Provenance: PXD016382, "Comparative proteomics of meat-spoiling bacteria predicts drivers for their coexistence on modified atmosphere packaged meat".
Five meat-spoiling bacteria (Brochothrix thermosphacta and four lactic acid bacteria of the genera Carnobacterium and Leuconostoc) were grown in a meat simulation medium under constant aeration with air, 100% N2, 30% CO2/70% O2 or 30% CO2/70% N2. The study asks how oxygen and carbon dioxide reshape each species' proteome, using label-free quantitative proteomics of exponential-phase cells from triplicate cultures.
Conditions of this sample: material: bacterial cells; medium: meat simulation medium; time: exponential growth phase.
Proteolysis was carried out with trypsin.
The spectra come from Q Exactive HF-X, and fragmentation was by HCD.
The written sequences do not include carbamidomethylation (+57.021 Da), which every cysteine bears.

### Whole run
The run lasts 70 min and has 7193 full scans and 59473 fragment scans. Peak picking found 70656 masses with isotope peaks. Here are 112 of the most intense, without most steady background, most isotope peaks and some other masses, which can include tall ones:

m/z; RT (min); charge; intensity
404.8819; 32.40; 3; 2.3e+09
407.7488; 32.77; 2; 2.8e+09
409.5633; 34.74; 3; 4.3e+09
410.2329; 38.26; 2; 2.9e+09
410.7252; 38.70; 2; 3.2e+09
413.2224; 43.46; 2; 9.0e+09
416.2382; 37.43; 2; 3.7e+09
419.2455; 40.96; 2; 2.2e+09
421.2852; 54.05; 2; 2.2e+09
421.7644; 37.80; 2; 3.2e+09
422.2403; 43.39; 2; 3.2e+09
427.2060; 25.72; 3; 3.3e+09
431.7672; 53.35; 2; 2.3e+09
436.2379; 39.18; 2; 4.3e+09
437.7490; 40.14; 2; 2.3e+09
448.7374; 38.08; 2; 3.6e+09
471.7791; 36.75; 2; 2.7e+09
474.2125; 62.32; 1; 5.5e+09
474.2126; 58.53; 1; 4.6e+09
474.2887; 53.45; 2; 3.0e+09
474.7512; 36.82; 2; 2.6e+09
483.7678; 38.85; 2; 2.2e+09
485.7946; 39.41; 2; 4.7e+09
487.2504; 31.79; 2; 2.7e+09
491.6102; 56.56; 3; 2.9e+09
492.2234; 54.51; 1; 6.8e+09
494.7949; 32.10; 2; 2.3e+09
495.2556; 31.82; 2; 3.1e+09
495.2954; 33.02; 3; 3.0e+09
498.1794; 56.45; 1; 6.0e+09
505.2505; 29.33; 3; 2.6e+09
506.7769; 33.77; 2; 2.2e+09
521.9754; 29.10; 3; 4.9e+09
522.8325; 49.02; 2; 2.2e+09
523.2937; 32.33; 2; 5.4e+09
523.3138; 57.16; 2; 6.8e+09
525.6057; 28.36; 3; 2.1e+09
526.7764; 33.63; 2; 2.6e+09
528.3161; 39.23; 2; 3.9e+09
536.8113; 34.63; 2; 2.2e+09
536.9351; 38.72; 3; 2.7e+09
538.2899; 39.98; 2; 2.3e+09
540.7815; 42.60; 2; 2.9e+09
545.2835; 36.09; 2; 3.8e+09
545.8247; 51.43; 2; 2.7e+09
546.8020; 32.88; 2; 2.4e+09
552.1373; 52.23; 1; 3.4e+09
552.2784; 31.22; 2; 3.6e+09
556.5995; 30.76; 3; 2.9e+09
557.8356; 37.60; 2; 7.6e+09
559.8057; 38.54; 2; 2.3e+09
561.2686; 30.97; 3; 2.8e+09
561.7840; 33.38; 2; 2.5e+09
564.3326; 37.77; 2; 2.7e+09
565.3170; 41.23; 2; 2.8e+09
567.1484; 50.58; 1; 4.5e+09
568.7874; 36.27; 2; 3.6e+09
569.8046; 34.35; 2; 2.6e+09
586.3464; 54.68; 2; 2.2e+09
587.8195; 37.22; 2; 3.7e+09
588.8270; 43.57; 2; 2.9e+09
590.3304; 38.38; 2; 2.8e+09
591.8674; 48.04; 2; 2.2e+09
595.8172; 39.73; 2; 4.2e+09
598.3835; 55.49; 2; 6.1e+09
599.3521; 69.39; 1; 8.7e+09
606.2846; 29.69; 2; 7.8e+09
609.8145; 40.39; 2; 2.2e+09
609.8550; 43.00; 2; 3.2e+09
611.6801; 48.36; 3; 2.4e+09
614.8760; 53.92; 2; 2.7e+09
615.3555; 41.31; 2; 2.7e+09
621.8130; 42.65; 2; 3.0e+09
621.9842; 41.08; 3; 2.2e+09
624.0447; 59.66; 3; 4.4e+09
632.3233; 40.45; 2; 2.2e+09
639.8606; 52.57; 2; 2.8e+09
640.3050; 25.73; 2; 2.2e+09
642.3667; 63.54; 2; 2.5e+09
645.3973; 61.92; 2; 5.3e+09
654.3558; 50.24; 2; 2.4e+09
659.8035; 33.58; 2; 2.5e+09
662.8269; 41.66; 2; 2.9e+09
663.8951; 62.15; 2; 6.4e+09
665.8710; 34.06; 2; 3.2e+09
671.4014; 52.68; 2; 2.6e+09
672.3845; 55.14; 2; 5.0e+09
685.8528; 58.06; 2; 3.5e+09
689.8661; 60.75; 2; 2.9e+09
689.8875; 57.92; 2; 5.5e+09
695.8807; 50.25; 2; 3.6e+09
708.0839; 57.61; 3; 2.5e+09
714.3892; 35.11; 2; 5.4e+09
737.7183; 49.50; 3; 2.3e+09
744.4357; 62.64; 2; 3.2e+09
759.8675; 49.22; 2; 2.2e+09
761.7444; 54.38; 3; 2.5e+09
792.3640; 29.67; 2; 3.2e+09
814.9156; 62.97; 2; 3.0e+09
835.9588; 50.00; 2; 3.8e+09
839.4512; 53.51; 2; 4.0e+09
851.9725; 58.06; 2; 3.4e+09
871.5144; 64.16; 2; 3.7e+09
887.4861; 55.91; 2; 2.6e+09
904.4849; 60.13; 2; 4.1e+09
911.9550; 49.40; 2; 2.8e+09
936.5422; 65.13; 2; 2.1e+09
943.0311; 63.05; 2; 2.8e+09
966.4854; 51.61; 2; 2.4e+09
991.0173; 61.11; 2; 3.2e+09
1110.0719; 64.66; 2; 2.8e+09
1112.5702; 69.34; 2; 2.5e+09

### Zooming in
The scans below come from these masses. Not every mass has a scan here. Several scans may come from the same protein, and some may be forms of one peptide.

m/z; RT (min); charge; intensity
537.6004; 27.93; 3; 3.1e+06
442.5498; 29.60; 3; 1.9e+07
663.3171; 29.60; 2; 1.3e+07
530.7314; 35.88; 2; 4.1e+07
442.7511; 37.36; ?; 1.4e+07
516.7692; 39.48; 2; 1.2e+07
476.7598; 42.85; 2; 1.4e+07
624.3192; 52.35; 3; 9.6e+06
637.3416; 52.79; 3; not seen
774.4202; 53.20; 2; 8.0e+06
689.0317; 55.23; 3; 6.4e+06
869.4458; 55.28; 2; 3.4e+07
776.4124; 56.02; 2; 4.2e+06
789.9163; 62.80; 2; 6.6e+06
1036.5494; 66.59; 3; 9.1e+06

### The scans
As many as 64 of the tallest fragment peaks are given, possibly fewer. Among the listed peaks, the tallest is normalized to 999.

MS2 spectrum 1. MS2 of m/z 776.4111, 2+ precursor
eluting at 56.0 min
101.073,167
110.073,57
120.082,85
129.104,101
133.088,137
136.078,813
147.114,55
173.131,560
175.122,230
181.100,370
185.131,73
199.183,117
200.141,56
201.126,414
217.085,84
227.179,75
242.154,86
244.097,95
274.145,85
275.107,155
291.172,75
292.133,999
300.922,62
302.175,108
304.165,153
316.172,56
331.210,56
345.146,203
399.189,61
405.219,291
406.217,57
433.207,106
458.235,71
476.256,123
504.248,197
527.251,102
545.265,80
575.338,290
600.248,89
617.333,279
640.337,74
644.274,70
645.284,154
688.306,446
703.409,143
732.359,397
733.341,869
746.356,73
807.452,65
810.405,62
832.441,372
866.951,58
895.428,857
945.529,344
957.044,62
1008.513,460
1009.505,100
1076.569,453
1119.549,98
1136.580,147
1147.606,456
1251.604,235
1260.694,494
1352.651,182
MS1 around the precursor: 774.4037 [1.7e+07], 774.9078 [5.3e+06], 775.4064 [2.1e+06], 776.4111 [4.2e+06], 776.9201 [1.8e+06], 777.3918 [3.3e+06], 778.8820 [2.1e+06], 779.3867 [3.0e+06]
Best match: YQLAMIEQPFGVR
Estimated confidence: 0.99
Also possible: none found
From: o-succinylbenzoate synthase (menC, A0A7Z8CZT8)
What each peak is: {"b(2)": 292.133, "imm(Y)": 136.078, "y(11)": 1260.694, "y(10)": 1147.606, "y(9)": 1076.569, "y(7)": 832.441, "y(8)": 945.529, "b(3)": 405.219, "y(5)": 575.338, "y(1)": 175.122, "imm(Q)": 101.073, "b(2)-NH3": 275.107, "b(4)": 476.256, "imm(F)": 120.082, "y(3)": 331.210, "internal LAM": 316.172}
Likely interfering peptide: SLTDQLYDLAEER (2+), giving b(2) 201.126, b(3) 302.175, y(2) 304.165, y(3) 433.207, y(4) 504.248, b(5) 545.265, y(5) 617.333, y(6) 732.359, y(7) 895.428, y(8) 1008.513, y(9) 1136.580, y(10) 1251.604, y(11) 1352.651

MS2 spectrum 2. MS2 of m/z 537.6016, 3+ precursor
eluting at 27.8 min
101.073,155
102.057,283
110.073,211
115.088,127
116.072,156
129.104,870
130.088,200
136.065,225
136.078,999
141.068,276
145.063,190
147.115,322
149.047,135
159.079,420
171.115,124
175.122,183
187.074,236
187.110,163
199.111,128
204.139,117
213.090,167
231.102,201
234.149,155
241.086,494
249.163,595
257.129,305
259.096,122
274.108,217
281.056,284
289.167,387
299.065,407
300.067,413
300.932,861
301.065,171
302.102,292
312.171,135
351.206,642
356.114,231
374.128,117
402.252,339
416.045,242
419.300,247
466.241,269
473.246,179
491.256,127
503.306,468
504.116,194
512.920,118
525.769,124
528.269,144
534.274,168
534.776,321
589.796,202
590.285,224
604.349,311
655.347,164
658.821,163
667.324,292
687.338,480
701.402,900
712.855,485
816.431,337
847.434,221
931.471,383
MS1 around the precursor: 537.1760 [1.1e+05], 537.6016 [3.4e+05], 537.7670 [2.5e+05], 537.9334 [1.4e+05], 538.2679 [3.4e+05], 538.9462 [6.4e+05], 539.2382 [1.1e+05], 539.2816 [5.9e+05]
Best match: GEDIQHPCEIKER
Estimated confidence: 0.45
Also possible: none of these (prob. 0.55)
From: o-succinylbenzoate synthase (menC, A0A7Z8CZT8), if the peptide is right
What each peak is: {"y(11) 2+": 712.855, "a(2)": 159.079, "y(7)": 931.471, "y(6)-H2O": 816.431, "y(8) 2+": 534.776, "b(3)": 302.102, "imm(E)": 102.057, "y(7) 2+": 466.241, "b(2)": 187.074, "y(9)-NH3 2+": 590.285, "a(3)": 274.108, "imm(H)": 110.073, "y(9)-H2O 2+": 589.796, "y(1)": 175.122, "y(10) 2+": 655.347, "imm(Q)": 101.073, "y(8)-H2O 2+": 525.769}
Likely interfering peptide: EEDPTTINR (2+), giving b(2) 259.096, y(2) 289.167, b(3) 374.128, y(3) 402.252, y(5) 604.349, y(6) 701.402

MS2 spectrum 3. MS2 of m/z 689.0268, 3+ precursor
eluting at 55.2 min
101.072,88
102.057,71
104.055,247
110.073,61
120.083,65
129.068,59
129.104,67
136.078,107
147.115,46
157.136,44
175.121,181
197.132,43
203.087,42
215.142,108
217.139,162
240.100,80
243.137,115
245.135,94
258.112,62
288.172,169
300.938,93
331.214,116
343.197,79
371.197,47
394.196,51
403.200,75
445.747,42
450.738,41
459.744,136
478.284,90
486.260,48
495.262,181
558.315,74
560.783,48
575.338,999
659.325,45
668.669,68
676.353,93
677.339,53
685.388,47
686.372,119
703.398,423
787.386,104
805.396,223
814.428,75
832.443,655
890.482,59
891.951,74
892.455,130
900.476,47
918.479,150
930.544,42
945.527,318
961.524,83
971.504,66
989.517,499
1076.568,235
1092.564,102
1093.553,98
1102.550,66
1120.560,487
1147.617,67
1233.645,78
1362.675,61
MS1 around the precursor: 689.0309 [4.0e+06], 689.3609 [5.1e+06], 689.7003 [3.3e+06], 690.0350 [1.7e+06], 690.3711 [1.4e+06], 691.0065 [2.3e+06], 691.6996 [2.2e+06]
Against scan 1, this peptide measures about 513.25 Da heavier. Shared peaks include that scan's y(1), y(3), y(5), y(7), y(8), y(9) and y(10). Moved by the same mass: that scan's b(2) to 805.396 (b(6) here), b(3) to 918.479 (b(7) here), b(4) to 989.517 (b(8) here).
Best match: ELDRYQLAMIEQPFGVR
Estimated confidence: 0.90
Also possible: none found
From: o-succinylbenzoate synthase (menC, A0A7Z8CZT8)
What each peak is: {"y(5)": 575.338, "y(7)": 832.443, "b(8)": 989.517, "b(9)": 1120.560, "y(6)": 703.398, "y(8)": 945.527, "imm(M)": 104.055, "y(9)": 1076.568, "b(6)": 805.396, "b(8) 2+": 495.262, "y(1)": 175.121, "y(5) 2+": 288.172, "internal MI-CO": 217.139, "b(7)": 918.479, "b(7) 2+": 459.744, "y(6)-NH3": 686.372, "y(3)": 331.214, "b(2)": 243.137, "a(2)": 215.142, "imm(Y)": 136.078, "b(6)-H2O": 787.386, "a(9)": 1092.564, "internal MI": 245.135, "y(4)": 478.284, "imm(Q)": 101.072, "a(8)": 961.524, "internal EQ-H2O": 240.100, "b(10)": 1233.645, "y(7)-H2O": 814.428, "b(6) 2+": 403.200, "y(5)-NH3": 558.315, "a(1)": 102.057, "y(10)": 1147.617, "b(8)-H2O": 971.504, "b(9)-H2O": 1102.550, "imm(F)": 120.083, "internal EQ": 258.112, "a(7)": 890.482, "b(5)": 677.339, "b(6)-H2O 2+": 394.196, "b(8)-H2O 2+": 486.260, "b(9) 2+": 560.783, "internal IEQ": 371.197, "b(7)-H2O": 900.476, "b(5)-H2O": 659.325, "internal AM": 203.087, "b(7)-H2O 2+": 450.738}

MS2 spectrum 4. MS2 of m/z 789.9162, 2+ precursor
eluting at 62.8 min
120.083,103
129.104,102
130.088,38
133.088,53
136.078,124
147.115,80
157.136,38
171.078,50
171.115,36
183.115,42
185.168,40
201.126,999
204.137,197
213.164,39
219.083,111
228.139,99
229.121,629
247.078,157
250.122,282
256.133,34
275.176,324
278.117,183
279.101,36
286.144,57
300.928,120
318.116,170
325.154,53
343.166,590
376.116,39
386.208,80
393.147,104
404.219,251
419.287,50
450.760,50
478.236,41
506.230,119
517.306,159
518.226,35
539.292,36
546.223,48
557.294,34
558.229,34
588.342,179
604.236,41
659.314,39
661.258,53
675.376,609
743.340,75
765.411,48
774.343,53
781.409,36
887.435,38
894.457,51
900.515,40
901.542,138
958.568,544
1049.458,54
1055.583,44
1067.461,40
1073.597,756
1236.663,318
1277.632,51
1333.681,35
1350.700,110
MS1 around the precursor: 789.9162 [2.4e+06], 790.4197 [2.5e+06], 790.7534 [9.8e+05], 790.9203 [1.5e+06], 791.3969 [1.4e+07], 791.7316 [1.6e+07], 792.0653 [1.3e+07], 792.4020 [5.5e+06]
Best match: DLNYDGLLSALEAGK
Estimated confidence: 0.99
Also possible: none found
From: ABC transporter substrate-binding protein/permease (MX635_10480, A0AAW8RF56)
What each peak is: {"a(2)": 201.126, "y(11)": 1073.597, "b(2)": 229.121, "y(7)": 675.376, "b(3)": 343.166, "y(10)": 958.568, "y(3)": 275.176, "y(12)": 1236.663, "internal NY-CO": 250.122, "y(4)": 404.219, "y(2)": 204.137, "internal NY": 278.117, "y(6)": 588.342, "y(5)": 517.306, "y(9)": 901.542, "imm(Y)": 136.078, "b(4)": 506.230, "y(13)": 1350.700, "internal NYD": 393.147, "y(1)-H2O": 129.104, "internal LN": 228.139, "y(1)": 147.115, "y(4)-H2O": 386.208, "internal DGL": 286.144, "b(7)-NH3": 774.343, "b(6)-NH3": 661.258, "b(3)-H2O": 325.154, "y(11)-H2O": 1055.583, "a(4)": 478.236, "b(5)-NH3": 604.236, "y(1)-NH3": 130.088, "internal GL": 171.115, "internal YD": 279.101, "prec-NH3 2+": 781.409, "y(13)-NH3": 1333.681}

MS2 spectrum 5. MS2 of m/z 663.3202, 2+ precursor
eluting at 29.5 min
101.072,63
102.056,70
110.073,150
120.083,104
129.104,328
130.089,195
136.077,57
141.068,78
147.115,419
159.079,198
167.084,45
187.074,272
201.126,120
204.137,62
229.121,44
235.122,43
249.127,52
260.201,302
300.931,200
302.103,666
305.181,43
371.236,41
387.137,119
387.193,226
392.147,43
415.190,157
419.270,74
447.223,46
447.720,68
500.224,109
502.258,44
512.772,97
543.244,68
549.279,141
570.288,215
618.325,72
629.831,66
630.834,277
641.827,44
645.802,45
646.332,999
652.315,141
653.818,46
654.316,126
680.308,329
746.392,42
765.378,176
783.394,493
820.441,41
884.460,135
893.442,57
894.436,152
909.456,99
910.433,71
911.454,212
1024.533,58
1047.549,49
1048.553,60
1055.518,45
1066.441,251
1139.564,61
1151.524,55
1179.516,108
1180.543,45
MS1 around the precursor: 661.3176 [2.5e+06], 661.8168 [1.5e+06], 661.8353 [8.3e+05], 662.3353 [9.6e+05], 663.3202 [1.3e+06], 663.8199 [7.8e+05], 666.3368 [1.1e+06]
Best match: GEDIQHPCEIK
Estimated confidence: 0.99
Also possible: none found
From: o-succinylbenzoate synthase (menC, A0A7Z8CZT8)
What each peak is: {"y(5)": 646.332, "b(3)": 302.103, "y(6)": 783.394, "y(1)": 147.115, "b(6)": 680.308, "y(1)-H2O": 129.104, "y(2)": 260.201, "b(2)": 187.074, "b(9)": 1066.441, "a(4)": 387.193, "y(9) 2+": 570.288, "y(7)": 911.454, "a(2)": 159.079, "y(1)-NH3": 130.089, "y(6)-H2O": 765.378, "b(4)": 415.190, "y(7)-NH3": 894.436, "imm(H)": 110.073, "a(6)": 652.315, "y(4)": 549.279, "prec-H2O 2+": 654.316, "internal DI-CO": 201.126, "internal PCE": 387.137, "internal PCEI": 500.224, "b(10)": 1179.516, "y(8) 2+": 512.772, "imm(E)": 102.056, "y(7)-NH3 2+": 447.720, "b(5)": 543.244, "imm(Q)": 101.072, "y(9)": 1139.564, "y(8)": 1024.533, "y(7)-H2O": 893.442, "a(10)": 1151.524, "y(7)-H2O 2+": 447.223, "internal DI": 229.121, "internal HP": 235.122, "y(3)-H2O": 371.236}

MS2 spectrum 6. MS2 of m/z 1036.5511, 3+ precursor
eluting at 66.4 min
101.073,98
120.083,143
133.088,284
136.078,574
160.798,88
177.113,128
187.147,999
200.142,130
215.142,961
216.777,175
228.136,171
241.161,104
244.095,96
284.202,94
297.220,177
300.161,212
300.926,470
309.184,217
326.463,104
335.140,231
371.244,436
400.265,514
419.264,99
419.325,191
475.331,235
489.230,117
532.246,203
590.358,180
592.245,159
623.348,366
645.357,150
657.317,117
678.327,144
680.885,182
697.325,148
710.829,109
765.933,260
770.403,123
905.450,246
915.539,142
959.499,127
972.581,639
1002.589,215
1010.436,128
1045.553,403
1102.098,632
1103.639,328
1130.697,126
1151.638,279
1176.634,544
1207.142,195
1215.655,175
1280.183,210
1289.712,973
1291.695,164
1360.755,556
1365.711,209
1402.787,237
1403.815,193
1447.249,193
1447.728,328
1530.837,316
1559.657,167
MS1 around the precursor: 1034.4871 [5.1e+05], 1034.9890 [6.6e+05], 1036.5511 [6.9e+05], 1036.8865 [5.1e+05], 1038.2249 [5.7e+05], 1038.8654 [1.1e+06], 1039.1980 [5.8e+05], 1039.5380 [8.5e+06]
Best match: TLYGNEQVLTNCALGLAGETGELIDSIKK
Estimated confidence: 0.99
Also possible: none found
From: Nucleotide pyrophosphohydrolase (CKN69_07675, A0A2R8A087)
What each peak is: {"a(2)": 187.147, "y(12)": 1289.712, "b(2)": 215.142, "y(21) 2+": 1102.098, "imm(Y)": 136.078, "y(13)": 1360.755, "y(20) 2+": 1045.553, "y(10)": 1103.639, "y(15)": 1530.837, "y(22) 2+": 1151.638, "y(15) 2+": 765.933, "b(8)": 905.450, "y(4)": 475.331, "internal YGN": 335.140, "y(9)": 1002.589, "y(24) 2+": 1280.183, "y(26) 2+": 1365.711, "b(5)-NH3": 532.246, "y(23)-NH3 2+": 1207.142, "y(27) 2+": 1447.249, "y(13) 2+": 680.885, "y(5)": 590.358, "y(23) 2+": 1215.655, "internal QV": 228.136, "y(12) 2+": 645.357, "b(6)": 678.327, "internal QV-CO": 200.142, "imm(Q)": 101.073, "internal NE": 244.095, "internal LGL": 284.202}

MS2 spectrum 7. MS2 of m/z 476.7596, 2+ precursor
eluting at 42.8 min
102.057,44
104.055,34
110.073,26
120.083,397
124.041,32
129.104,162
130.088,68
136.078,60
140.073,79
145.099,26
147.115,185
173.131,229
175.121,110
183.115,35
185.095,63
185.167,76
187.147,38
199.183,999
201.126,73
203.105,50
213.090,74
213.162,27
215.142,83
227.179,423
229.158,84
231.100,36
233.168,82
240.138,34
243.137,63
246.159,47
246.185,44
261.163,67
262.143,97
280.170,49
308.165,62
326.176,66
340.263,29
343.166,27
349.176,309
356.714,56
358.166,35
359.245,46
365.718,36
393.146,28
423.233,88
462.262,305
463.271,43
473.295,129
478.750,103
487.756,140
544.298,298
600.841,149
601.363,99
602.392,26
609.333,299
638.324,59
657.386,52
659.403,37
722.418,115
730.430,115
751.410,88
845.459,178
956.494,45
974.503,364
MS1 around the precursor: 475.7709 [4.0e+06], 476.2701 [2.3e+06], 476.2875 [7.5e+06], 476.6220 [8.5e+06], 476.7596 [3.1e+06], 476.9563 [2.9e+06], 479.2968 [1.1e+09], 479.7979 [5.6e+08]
Best match: ETLFLSDK
Estimated confidence: 0.99
Also possible: none found
From: o-succinylbenzoate synthase (menC, A0A7Z8CZT8)
What each peak is: {"imm(F)": 120.083, "y(3)": 349.176, "y(4)": 462.262, "y(5)": 609.333, "y(1)": 147.115, "y(1)-H2O": 129.104, "y(6)": 722.418, "y(2)": 262.143, "b(2)-H2O": 213.090, "y(1)-NH3": 130.088, "b(3)-H2O": 326.176, "a(2)": 203.105, "a(1)": 102.057, "b(2)": 231.100}
Likely interfering peptide: ILIIEDEKNLAR (3+), giving y(1) 175.121, b(2) 227.179, y(2) 246.159, b(3) 340.263, y(3) 359.245, y(6) 730.430, y(7) 845.459, y(8) 974.503

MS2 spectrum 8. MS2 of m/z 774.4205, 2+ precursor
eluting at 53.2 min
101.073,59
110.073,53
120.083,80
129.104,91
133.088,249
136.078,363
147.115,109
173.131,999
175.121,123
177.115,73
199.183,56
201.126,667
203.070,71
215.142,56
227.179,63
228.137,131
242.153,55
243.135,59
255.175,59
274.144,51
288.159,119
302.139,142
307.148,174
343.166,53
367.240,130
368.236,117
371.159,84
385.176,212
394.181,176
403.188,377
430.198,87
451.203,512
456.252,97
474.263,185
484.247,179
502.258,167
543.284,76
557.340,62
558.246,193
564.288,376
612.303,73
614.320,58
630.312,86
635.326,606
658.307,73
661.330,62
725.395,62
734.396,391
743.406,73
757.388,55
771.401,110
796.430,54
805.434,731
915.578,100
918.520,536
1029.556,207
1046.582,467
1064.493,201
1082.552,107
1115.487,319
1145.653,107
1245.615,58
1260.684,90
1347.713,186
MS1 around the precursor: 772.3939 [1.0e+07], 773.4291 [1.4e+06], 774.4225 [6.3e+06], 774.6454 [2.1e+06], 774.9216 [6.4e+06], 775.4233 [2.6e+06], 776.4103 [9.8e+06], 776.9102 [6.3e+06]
Best match: SLSDVQLAVALGSCK
Estimated confidence: 0.99
Also possible: none found
From: o-succinylbenzoate synthase (menC, A0A7Z8CZT8)
What each peak is: {"a(2)": 173.131, "y(8)": 805.434, "b(2)": 201.126, "y(6)": 635.326, "y(9)": 918.520, "y(4)": 451.203, "y(10)": 1046.582, "y(7)": 734.396, "b(4)": 403.188, "y(5)": 564.288, "b(4)-H2O": 385.176, "y(10)-NH3": 1029.556, "y(13)": 1347.713, "a(5)": 474.263, "b(5)-H2O": 484.247, "y(3)": 394.181, "y(2)": 307.148, "b(5)": 502.258, "internal SDV": 302.139, "internal VQ": 228.137, "b(3)": 288.159, "y(1)": 147.115, "y(11)": 1145.653, "internal DVQL": 456.252, "y(1)-H2O": 129.104, "y(12)": 1260.684, "internal SDVQ": 430.198, "b(6)": 630.312, "b(6)-H2O": 612.303, "b(7)": 743.406, "internal SD": 203.070, "b(7)-H2O": 725.395, "imm(Q)": 101.073, "internal QL": 242.153, "b(8)-H2O": 796.430, "internal DVQ": 343.166}

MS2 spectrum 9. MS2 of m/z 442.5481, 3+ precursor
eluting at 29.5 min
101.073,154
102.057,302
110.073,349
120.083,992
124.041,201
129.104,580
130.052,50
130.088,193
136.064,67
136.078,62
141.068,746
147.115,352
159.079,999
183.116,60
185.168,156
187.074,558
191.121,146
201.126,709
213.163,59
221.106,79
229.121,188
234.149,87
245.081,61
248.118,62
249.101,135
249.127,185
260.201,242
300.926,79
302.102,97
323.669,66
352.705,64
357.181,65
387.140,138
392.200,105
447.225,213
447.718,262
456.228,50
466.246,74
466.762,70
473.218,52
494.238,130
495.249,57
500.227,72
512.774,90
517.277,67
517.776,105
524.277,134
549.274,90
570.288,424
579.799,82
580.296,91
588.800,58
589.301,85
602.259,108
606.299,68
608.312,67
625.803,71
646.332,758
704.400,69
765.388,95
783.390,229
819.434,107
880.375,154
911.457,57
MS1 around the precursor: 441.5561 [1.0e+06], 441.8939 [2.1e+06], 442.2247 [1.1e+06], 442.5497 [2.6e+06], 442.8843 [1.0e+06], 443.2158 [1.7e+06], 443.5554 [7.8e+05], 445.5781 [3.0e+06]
The same neutral mass as scan 5, in a different charge state and at about the same time. Recurring here: scan 5's y(1), y(2), y(4), y(5), y(6), y(7), y(8) 2+ and y(9) 2+.
Best match: GEDIQHPCEIK
Estimated confidence: 0.99
Also possible: none found
From: o-succinylbenzoate synthase (menC, A0A7Z8CZT8)
What each peak is: {"a(2)": 159.079, "y(5)": 646.332, "internal DI-CO": 201.126, "y(1)-H2O": 129.104, "b(2)": 187.074, "y(9) 2+": 570.288, "y(1)": 147.115, "imm(H)": 110.073, "imm(E)": 102.057, "y(7)-NH3 2+": 447.718, "y(2)": 260.201, "y(6)": 783.390, "y(7)-H2O 2+": 447.225, "y(1)-NH3": 130.088, "internal DI": 229.121, "imm(Q)": 101.073, "internal PCE": 387.140, "y(6) 2+": 392.200, "b(3)": 302.102, "y(6)-H2O": 765.388, "y(4)": 549.274, "y(8) 2+": 512.774, "internal PCEI": 500.227, "y(10)-H2O 2+": 625.803, "y(5) 2+": 323.669, "internal DIQ": 357.181, "internal ED": 245.081, "y(7)": 911.457, "y(7) 2+": 456.228}

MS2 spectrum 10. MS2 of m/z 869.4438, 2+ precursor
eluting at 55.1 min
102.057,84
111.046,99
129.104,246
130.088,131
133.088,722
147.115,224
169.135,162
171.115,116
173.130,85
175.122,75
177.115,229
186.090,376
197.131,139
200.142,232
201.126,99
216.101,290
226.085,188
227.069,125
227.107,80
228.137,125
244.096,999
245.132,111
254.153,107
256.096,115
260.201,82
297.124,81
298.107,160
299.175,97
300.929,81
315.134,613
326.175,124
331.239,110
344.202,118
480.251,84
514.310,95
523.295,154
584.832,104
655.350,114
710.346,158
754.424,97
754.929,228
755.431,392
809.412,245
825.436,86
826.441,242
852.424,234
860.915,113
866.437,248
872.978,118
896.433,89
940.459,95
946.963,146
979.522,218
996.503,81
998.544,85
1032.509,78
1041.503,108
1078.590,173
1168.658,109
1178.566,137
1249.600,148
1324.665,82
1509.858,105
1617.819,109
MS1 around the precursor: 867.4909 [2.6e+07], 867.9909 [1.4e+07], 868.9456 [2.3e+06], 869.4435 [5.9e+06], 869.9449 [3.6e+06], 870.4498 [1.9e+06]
Best match: unknown

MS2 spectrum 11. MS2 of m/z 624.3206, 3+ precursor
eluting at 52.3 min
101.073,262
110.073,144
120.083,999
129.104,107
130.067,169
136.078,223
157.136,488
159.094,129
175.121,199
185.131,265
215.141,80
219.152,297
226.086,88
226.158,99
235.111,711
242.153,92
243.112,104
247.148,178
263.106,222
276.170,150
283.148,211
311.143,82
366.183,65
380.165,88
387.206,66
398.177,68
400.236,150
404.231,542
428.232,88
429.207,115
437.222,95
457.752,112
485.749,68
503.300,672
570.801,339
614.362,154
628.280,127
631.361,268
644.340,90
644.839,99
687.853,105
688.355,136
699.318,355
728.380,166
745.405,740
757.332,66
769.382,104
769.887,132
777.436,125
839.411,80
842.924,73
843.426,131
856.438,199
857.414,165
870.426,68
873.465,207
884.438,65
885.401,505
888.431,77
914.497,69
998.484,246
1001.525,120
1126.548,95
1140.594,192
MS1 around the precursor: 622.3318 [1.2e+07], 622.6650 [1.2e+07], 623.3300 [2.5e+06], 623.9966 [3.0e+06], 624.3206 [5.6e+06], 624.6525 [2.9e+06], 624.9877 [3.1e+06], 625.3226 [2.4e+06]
Best match: DFLDHAWLQNQVQTR
Estimated confidence: 0.99
Also possible: none found
From: o-succinylbenzoate synthase (menC, A0A7Z8CZT8)
What each peak is: {"imm(F)": 120.083, "y(6)": 745.405, "a(2)": 235.111, "y(4)": 503.300, "y(3)": 404.231, "b(7)": 885.401, "b(6)": 699.318, "y(5)": 631.361, "imm(Q)": 101.073, "b(8)": 998.484, "b(2)": 263.106, "y(7)": 873.465, "y(1)": 175.121, "y(7)-NH3": 856.438, "y(6)-NH3": 728.380, "y(2)": 276.170, "imm(H)": 110.073, "imm(W)": 159.094, "b(5)": 628.280, "internal QN": 243.112, "b(9)": 1126.548, "internal LDHA": 437.222, "internal LQ": 242.153, "y(7)-H2O 2+": 428.232, "y(3)-NH3": 387.206, "internal LDH": 366.183}
Likely interfering peptide: ALFYSFPEHYTLPQR (3+), giving b(2) 185.131, y(3) 400.236, y(6) 777.436, y(7) 914.497, y(9) 1140.594

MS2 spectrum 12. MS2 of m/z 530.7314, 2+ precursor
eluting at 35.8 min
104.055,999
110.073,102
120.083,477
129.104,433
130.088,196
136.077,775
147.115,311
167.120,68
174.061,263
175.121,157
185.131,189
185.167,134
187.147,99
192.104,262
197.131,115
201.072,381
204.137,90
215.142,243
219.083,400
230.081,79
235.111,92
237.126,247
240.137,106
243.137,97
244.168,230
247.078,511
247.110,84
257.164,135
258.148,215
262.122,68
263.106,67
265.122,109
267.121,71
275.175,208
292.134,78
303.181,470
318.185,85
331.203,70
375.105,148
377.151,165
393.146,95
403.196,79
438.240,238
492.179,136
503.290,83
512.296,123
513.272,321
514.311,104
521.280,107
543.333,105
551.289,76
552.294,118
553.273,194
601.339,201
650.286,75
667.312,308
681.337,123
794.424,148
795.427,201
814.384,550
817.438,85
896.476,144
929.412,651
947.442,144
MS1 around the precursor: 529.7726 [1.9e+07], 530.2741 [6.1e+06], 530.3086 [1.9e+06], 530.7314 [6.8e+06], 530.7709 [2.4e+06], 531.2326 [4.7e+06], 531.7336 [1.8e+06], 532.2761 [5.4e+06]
Best match: MDFNDYQK
Estimated confidence: 0.99
Also possible: none found
From: Nucleotide pyrophosphohydrolase (CKN69_07675, A0A2R8A087)
What each peak is: {"imm(M)": 104.055, "imm(Y)": 136.077, "y(7)": 929.412, "y(6)": 814.384, "b(2)": 247.078, "imm(F)": 120.083, "y(1)-H2O": 129.104, "a(2)": 219.083, "y(1)": 147.115, "y(5)": 667.312, "y(3)": 438.240, "y(2)-NH3": 258.148, "y(2)": 275.175, "y(1)-NH3": 130.088, "y(4)": 553.273, "internal DFN": 377.151, "internal DFND": 492.179, "y(2)-H2O": 257.164, "internal NDY": 393.146, "internal DF-CO": 235.111, "internal ND": 230.081, "internal YQ": 292.134, "y(5)-NH3": 650.286, "internal FN": 262.122, "internal DF": 263.106}

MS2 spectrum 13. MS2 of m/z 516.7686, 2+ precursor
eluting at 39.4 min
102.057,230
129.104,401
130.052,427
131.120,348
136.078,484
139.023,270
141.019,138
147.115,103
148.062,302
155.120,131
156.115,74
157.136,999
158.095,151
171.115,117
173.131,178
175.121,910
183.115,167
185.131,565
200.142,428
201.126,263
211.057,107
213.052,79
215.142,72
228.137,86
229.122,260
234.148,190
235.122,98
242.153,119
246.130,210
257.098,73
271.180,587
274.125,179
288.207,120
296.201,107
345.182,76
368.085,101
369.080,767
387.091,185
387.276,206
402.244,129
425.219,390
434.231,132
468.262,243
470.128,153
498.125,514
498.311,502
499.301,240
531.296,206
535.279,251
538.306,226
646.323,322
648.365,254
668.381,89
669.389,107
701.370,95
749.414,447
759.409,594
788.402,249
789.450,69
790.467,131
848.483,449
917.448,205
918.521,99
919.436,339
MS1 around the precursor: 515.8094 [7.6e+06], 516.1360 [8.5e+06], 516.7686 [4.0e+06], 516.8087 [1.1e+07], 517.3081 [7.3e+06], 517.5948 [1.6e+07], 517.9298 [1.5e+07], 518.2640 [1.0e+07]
Best match: ICLDENIR
Estimated confidence: 0.99
Also possible: none found
From: o-succinylbenzoate synthase (menC, A0A7Z8CZT8)
What each peak is: {"y(1)": 175.121, "y(6)": 759.409, "y(2)-NH3": 271.180, "y(7)": 919.436, "y(5)": 646.323, "imm(E)": 102.057, "a(2)": 246.130, "y(4)": 531.296, "b(2)": 274.125, "y(1)-NH3": 158.095, "y(2)": 288.207}
Likely interfering peptide: AIVTLTAESK (2+), giving y(1) 147.115, b(2) 185.131, y(2) 234.148, y(4) 434.231, y(5) 535.279, y(6) 648.365, y(7) 749.414, y(8) 848.483

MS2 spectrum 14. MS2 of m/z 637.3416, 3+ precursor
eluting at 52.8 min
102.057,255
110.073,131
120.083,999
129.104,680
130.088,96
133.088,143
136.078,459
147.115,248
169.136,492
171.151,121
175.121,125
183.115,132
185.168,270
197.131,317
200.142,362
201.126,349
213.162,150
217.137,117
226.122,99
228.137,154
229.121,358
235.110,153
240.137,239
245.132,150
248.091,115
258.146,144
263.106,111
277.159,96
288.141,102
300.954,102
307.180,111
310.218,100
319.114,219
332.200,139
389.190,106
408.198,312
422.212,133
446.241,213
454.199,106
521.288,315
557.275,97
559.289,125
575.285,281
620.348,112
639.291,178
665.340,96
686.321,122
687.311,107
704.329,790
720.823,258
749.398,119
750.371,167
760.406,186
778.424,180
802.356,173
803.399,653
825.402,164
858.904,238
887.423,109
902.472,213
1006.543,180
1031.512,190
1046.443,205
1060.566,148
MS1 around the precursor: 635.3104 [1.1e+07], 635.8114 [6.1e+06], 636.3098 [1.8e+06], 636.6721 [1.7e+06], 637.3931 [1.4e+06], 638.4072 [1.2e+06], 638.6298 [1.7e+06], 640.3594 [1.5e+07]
Best match: EKPFYLVEVVEENGQK at M+2
Estimated confidence: 0.99
Also possible: none found
From: a variant or close relative of o-succinylbenzoate synthase (menC, A0A7Z8CZT8)
What each peak is: {"imm(F)": 120.083, "y(6)": 704.329, "y(1)-H2O": 129.104, "y(7)": 803.399, "imm(Y)": 136.078, "internal VE": 229.121, "internal VE-CO": 201.126, "internal PFY": 408.198, "y(5)": 575.285, "internal LV-CO": 185.168, "a(1)": 102.057, "y(1)": 147.115, "b(2)-H2O": 240.137, "y(4)": 446.241, "y(8)": 902.472, "y(9)": 1031.512, "b(6)-H2O": 760.406, "b(8)": 1006.543, "b(6)": 778.424, "internal PF": 245.132, "internal LV": 213.162, "b(2)": 258.146, "y(3)": 332.200, "y(6)-H2O": 686.321, "internal PFYLVE": 749.398, "internal PF-CO": 217.137, "internal PFYLV": 620.348, "y(6)-NH3": 687.311, "y(5)-H2O": 557.275, "y(1)-NH3": 130.088, "internal YL": 277.159, "b(5)": 665.340}

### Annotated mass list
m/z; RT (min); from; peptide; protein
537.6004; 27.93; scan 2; GEDIQHPCEIKER (only a guess); menC, if the peptide is right
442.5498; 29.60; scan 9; GEDIQHPCEIK; menC
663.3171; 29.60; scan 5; GEDIQHPCEIK; menC
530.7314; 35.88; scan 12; MDFNDYQK; Nucleotide pyrophosphohydrolase (A0A2R8A087)
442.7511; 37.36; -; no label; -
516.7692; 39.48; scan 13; ICLDENIR; menC
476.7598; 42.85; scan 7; ETLFLSDK; menC
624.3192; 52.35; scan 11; DFLDHAWLQNQVQTR; menC
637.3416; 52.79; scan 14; EKPFYLVEVVEENGQK at M+2; a variant or close relative of menC
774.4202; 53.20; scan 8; SLSDVQLAVALGSCK; menC
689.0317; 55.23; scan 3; ELDRYQLAMIEQPFGVR; menC
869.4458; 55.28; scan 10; no label; -
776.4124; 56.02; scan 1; YQLAMIEQPFGVR; menC
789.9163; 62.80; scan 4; DLNYDGLLSALEAGK; ABC transporter substrate-binding protein/permease (A0AAW8RF56)
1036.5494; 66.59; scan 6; TLYGNEQVLTNCALGLAGETGELIDSIKK; Nucleotide pyrophosphohydrolase (A0A2R8A087)

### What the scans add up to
- Scans 1, 3, 5, 7, 8, 9, 11, 13 and 14: 8 peptides of o-succinylbenzoate synthase (menC, A0A7Z8CZT8) or of its close relatives. Scan 2 may belong here too.
- Scans 6 and 12: 2 peptides of Nucleotide pyrophosphohydrolase (CKN69_07675, A0A2R8A087). These scans cover residues 1-8 and 13-41 of its 106 residues.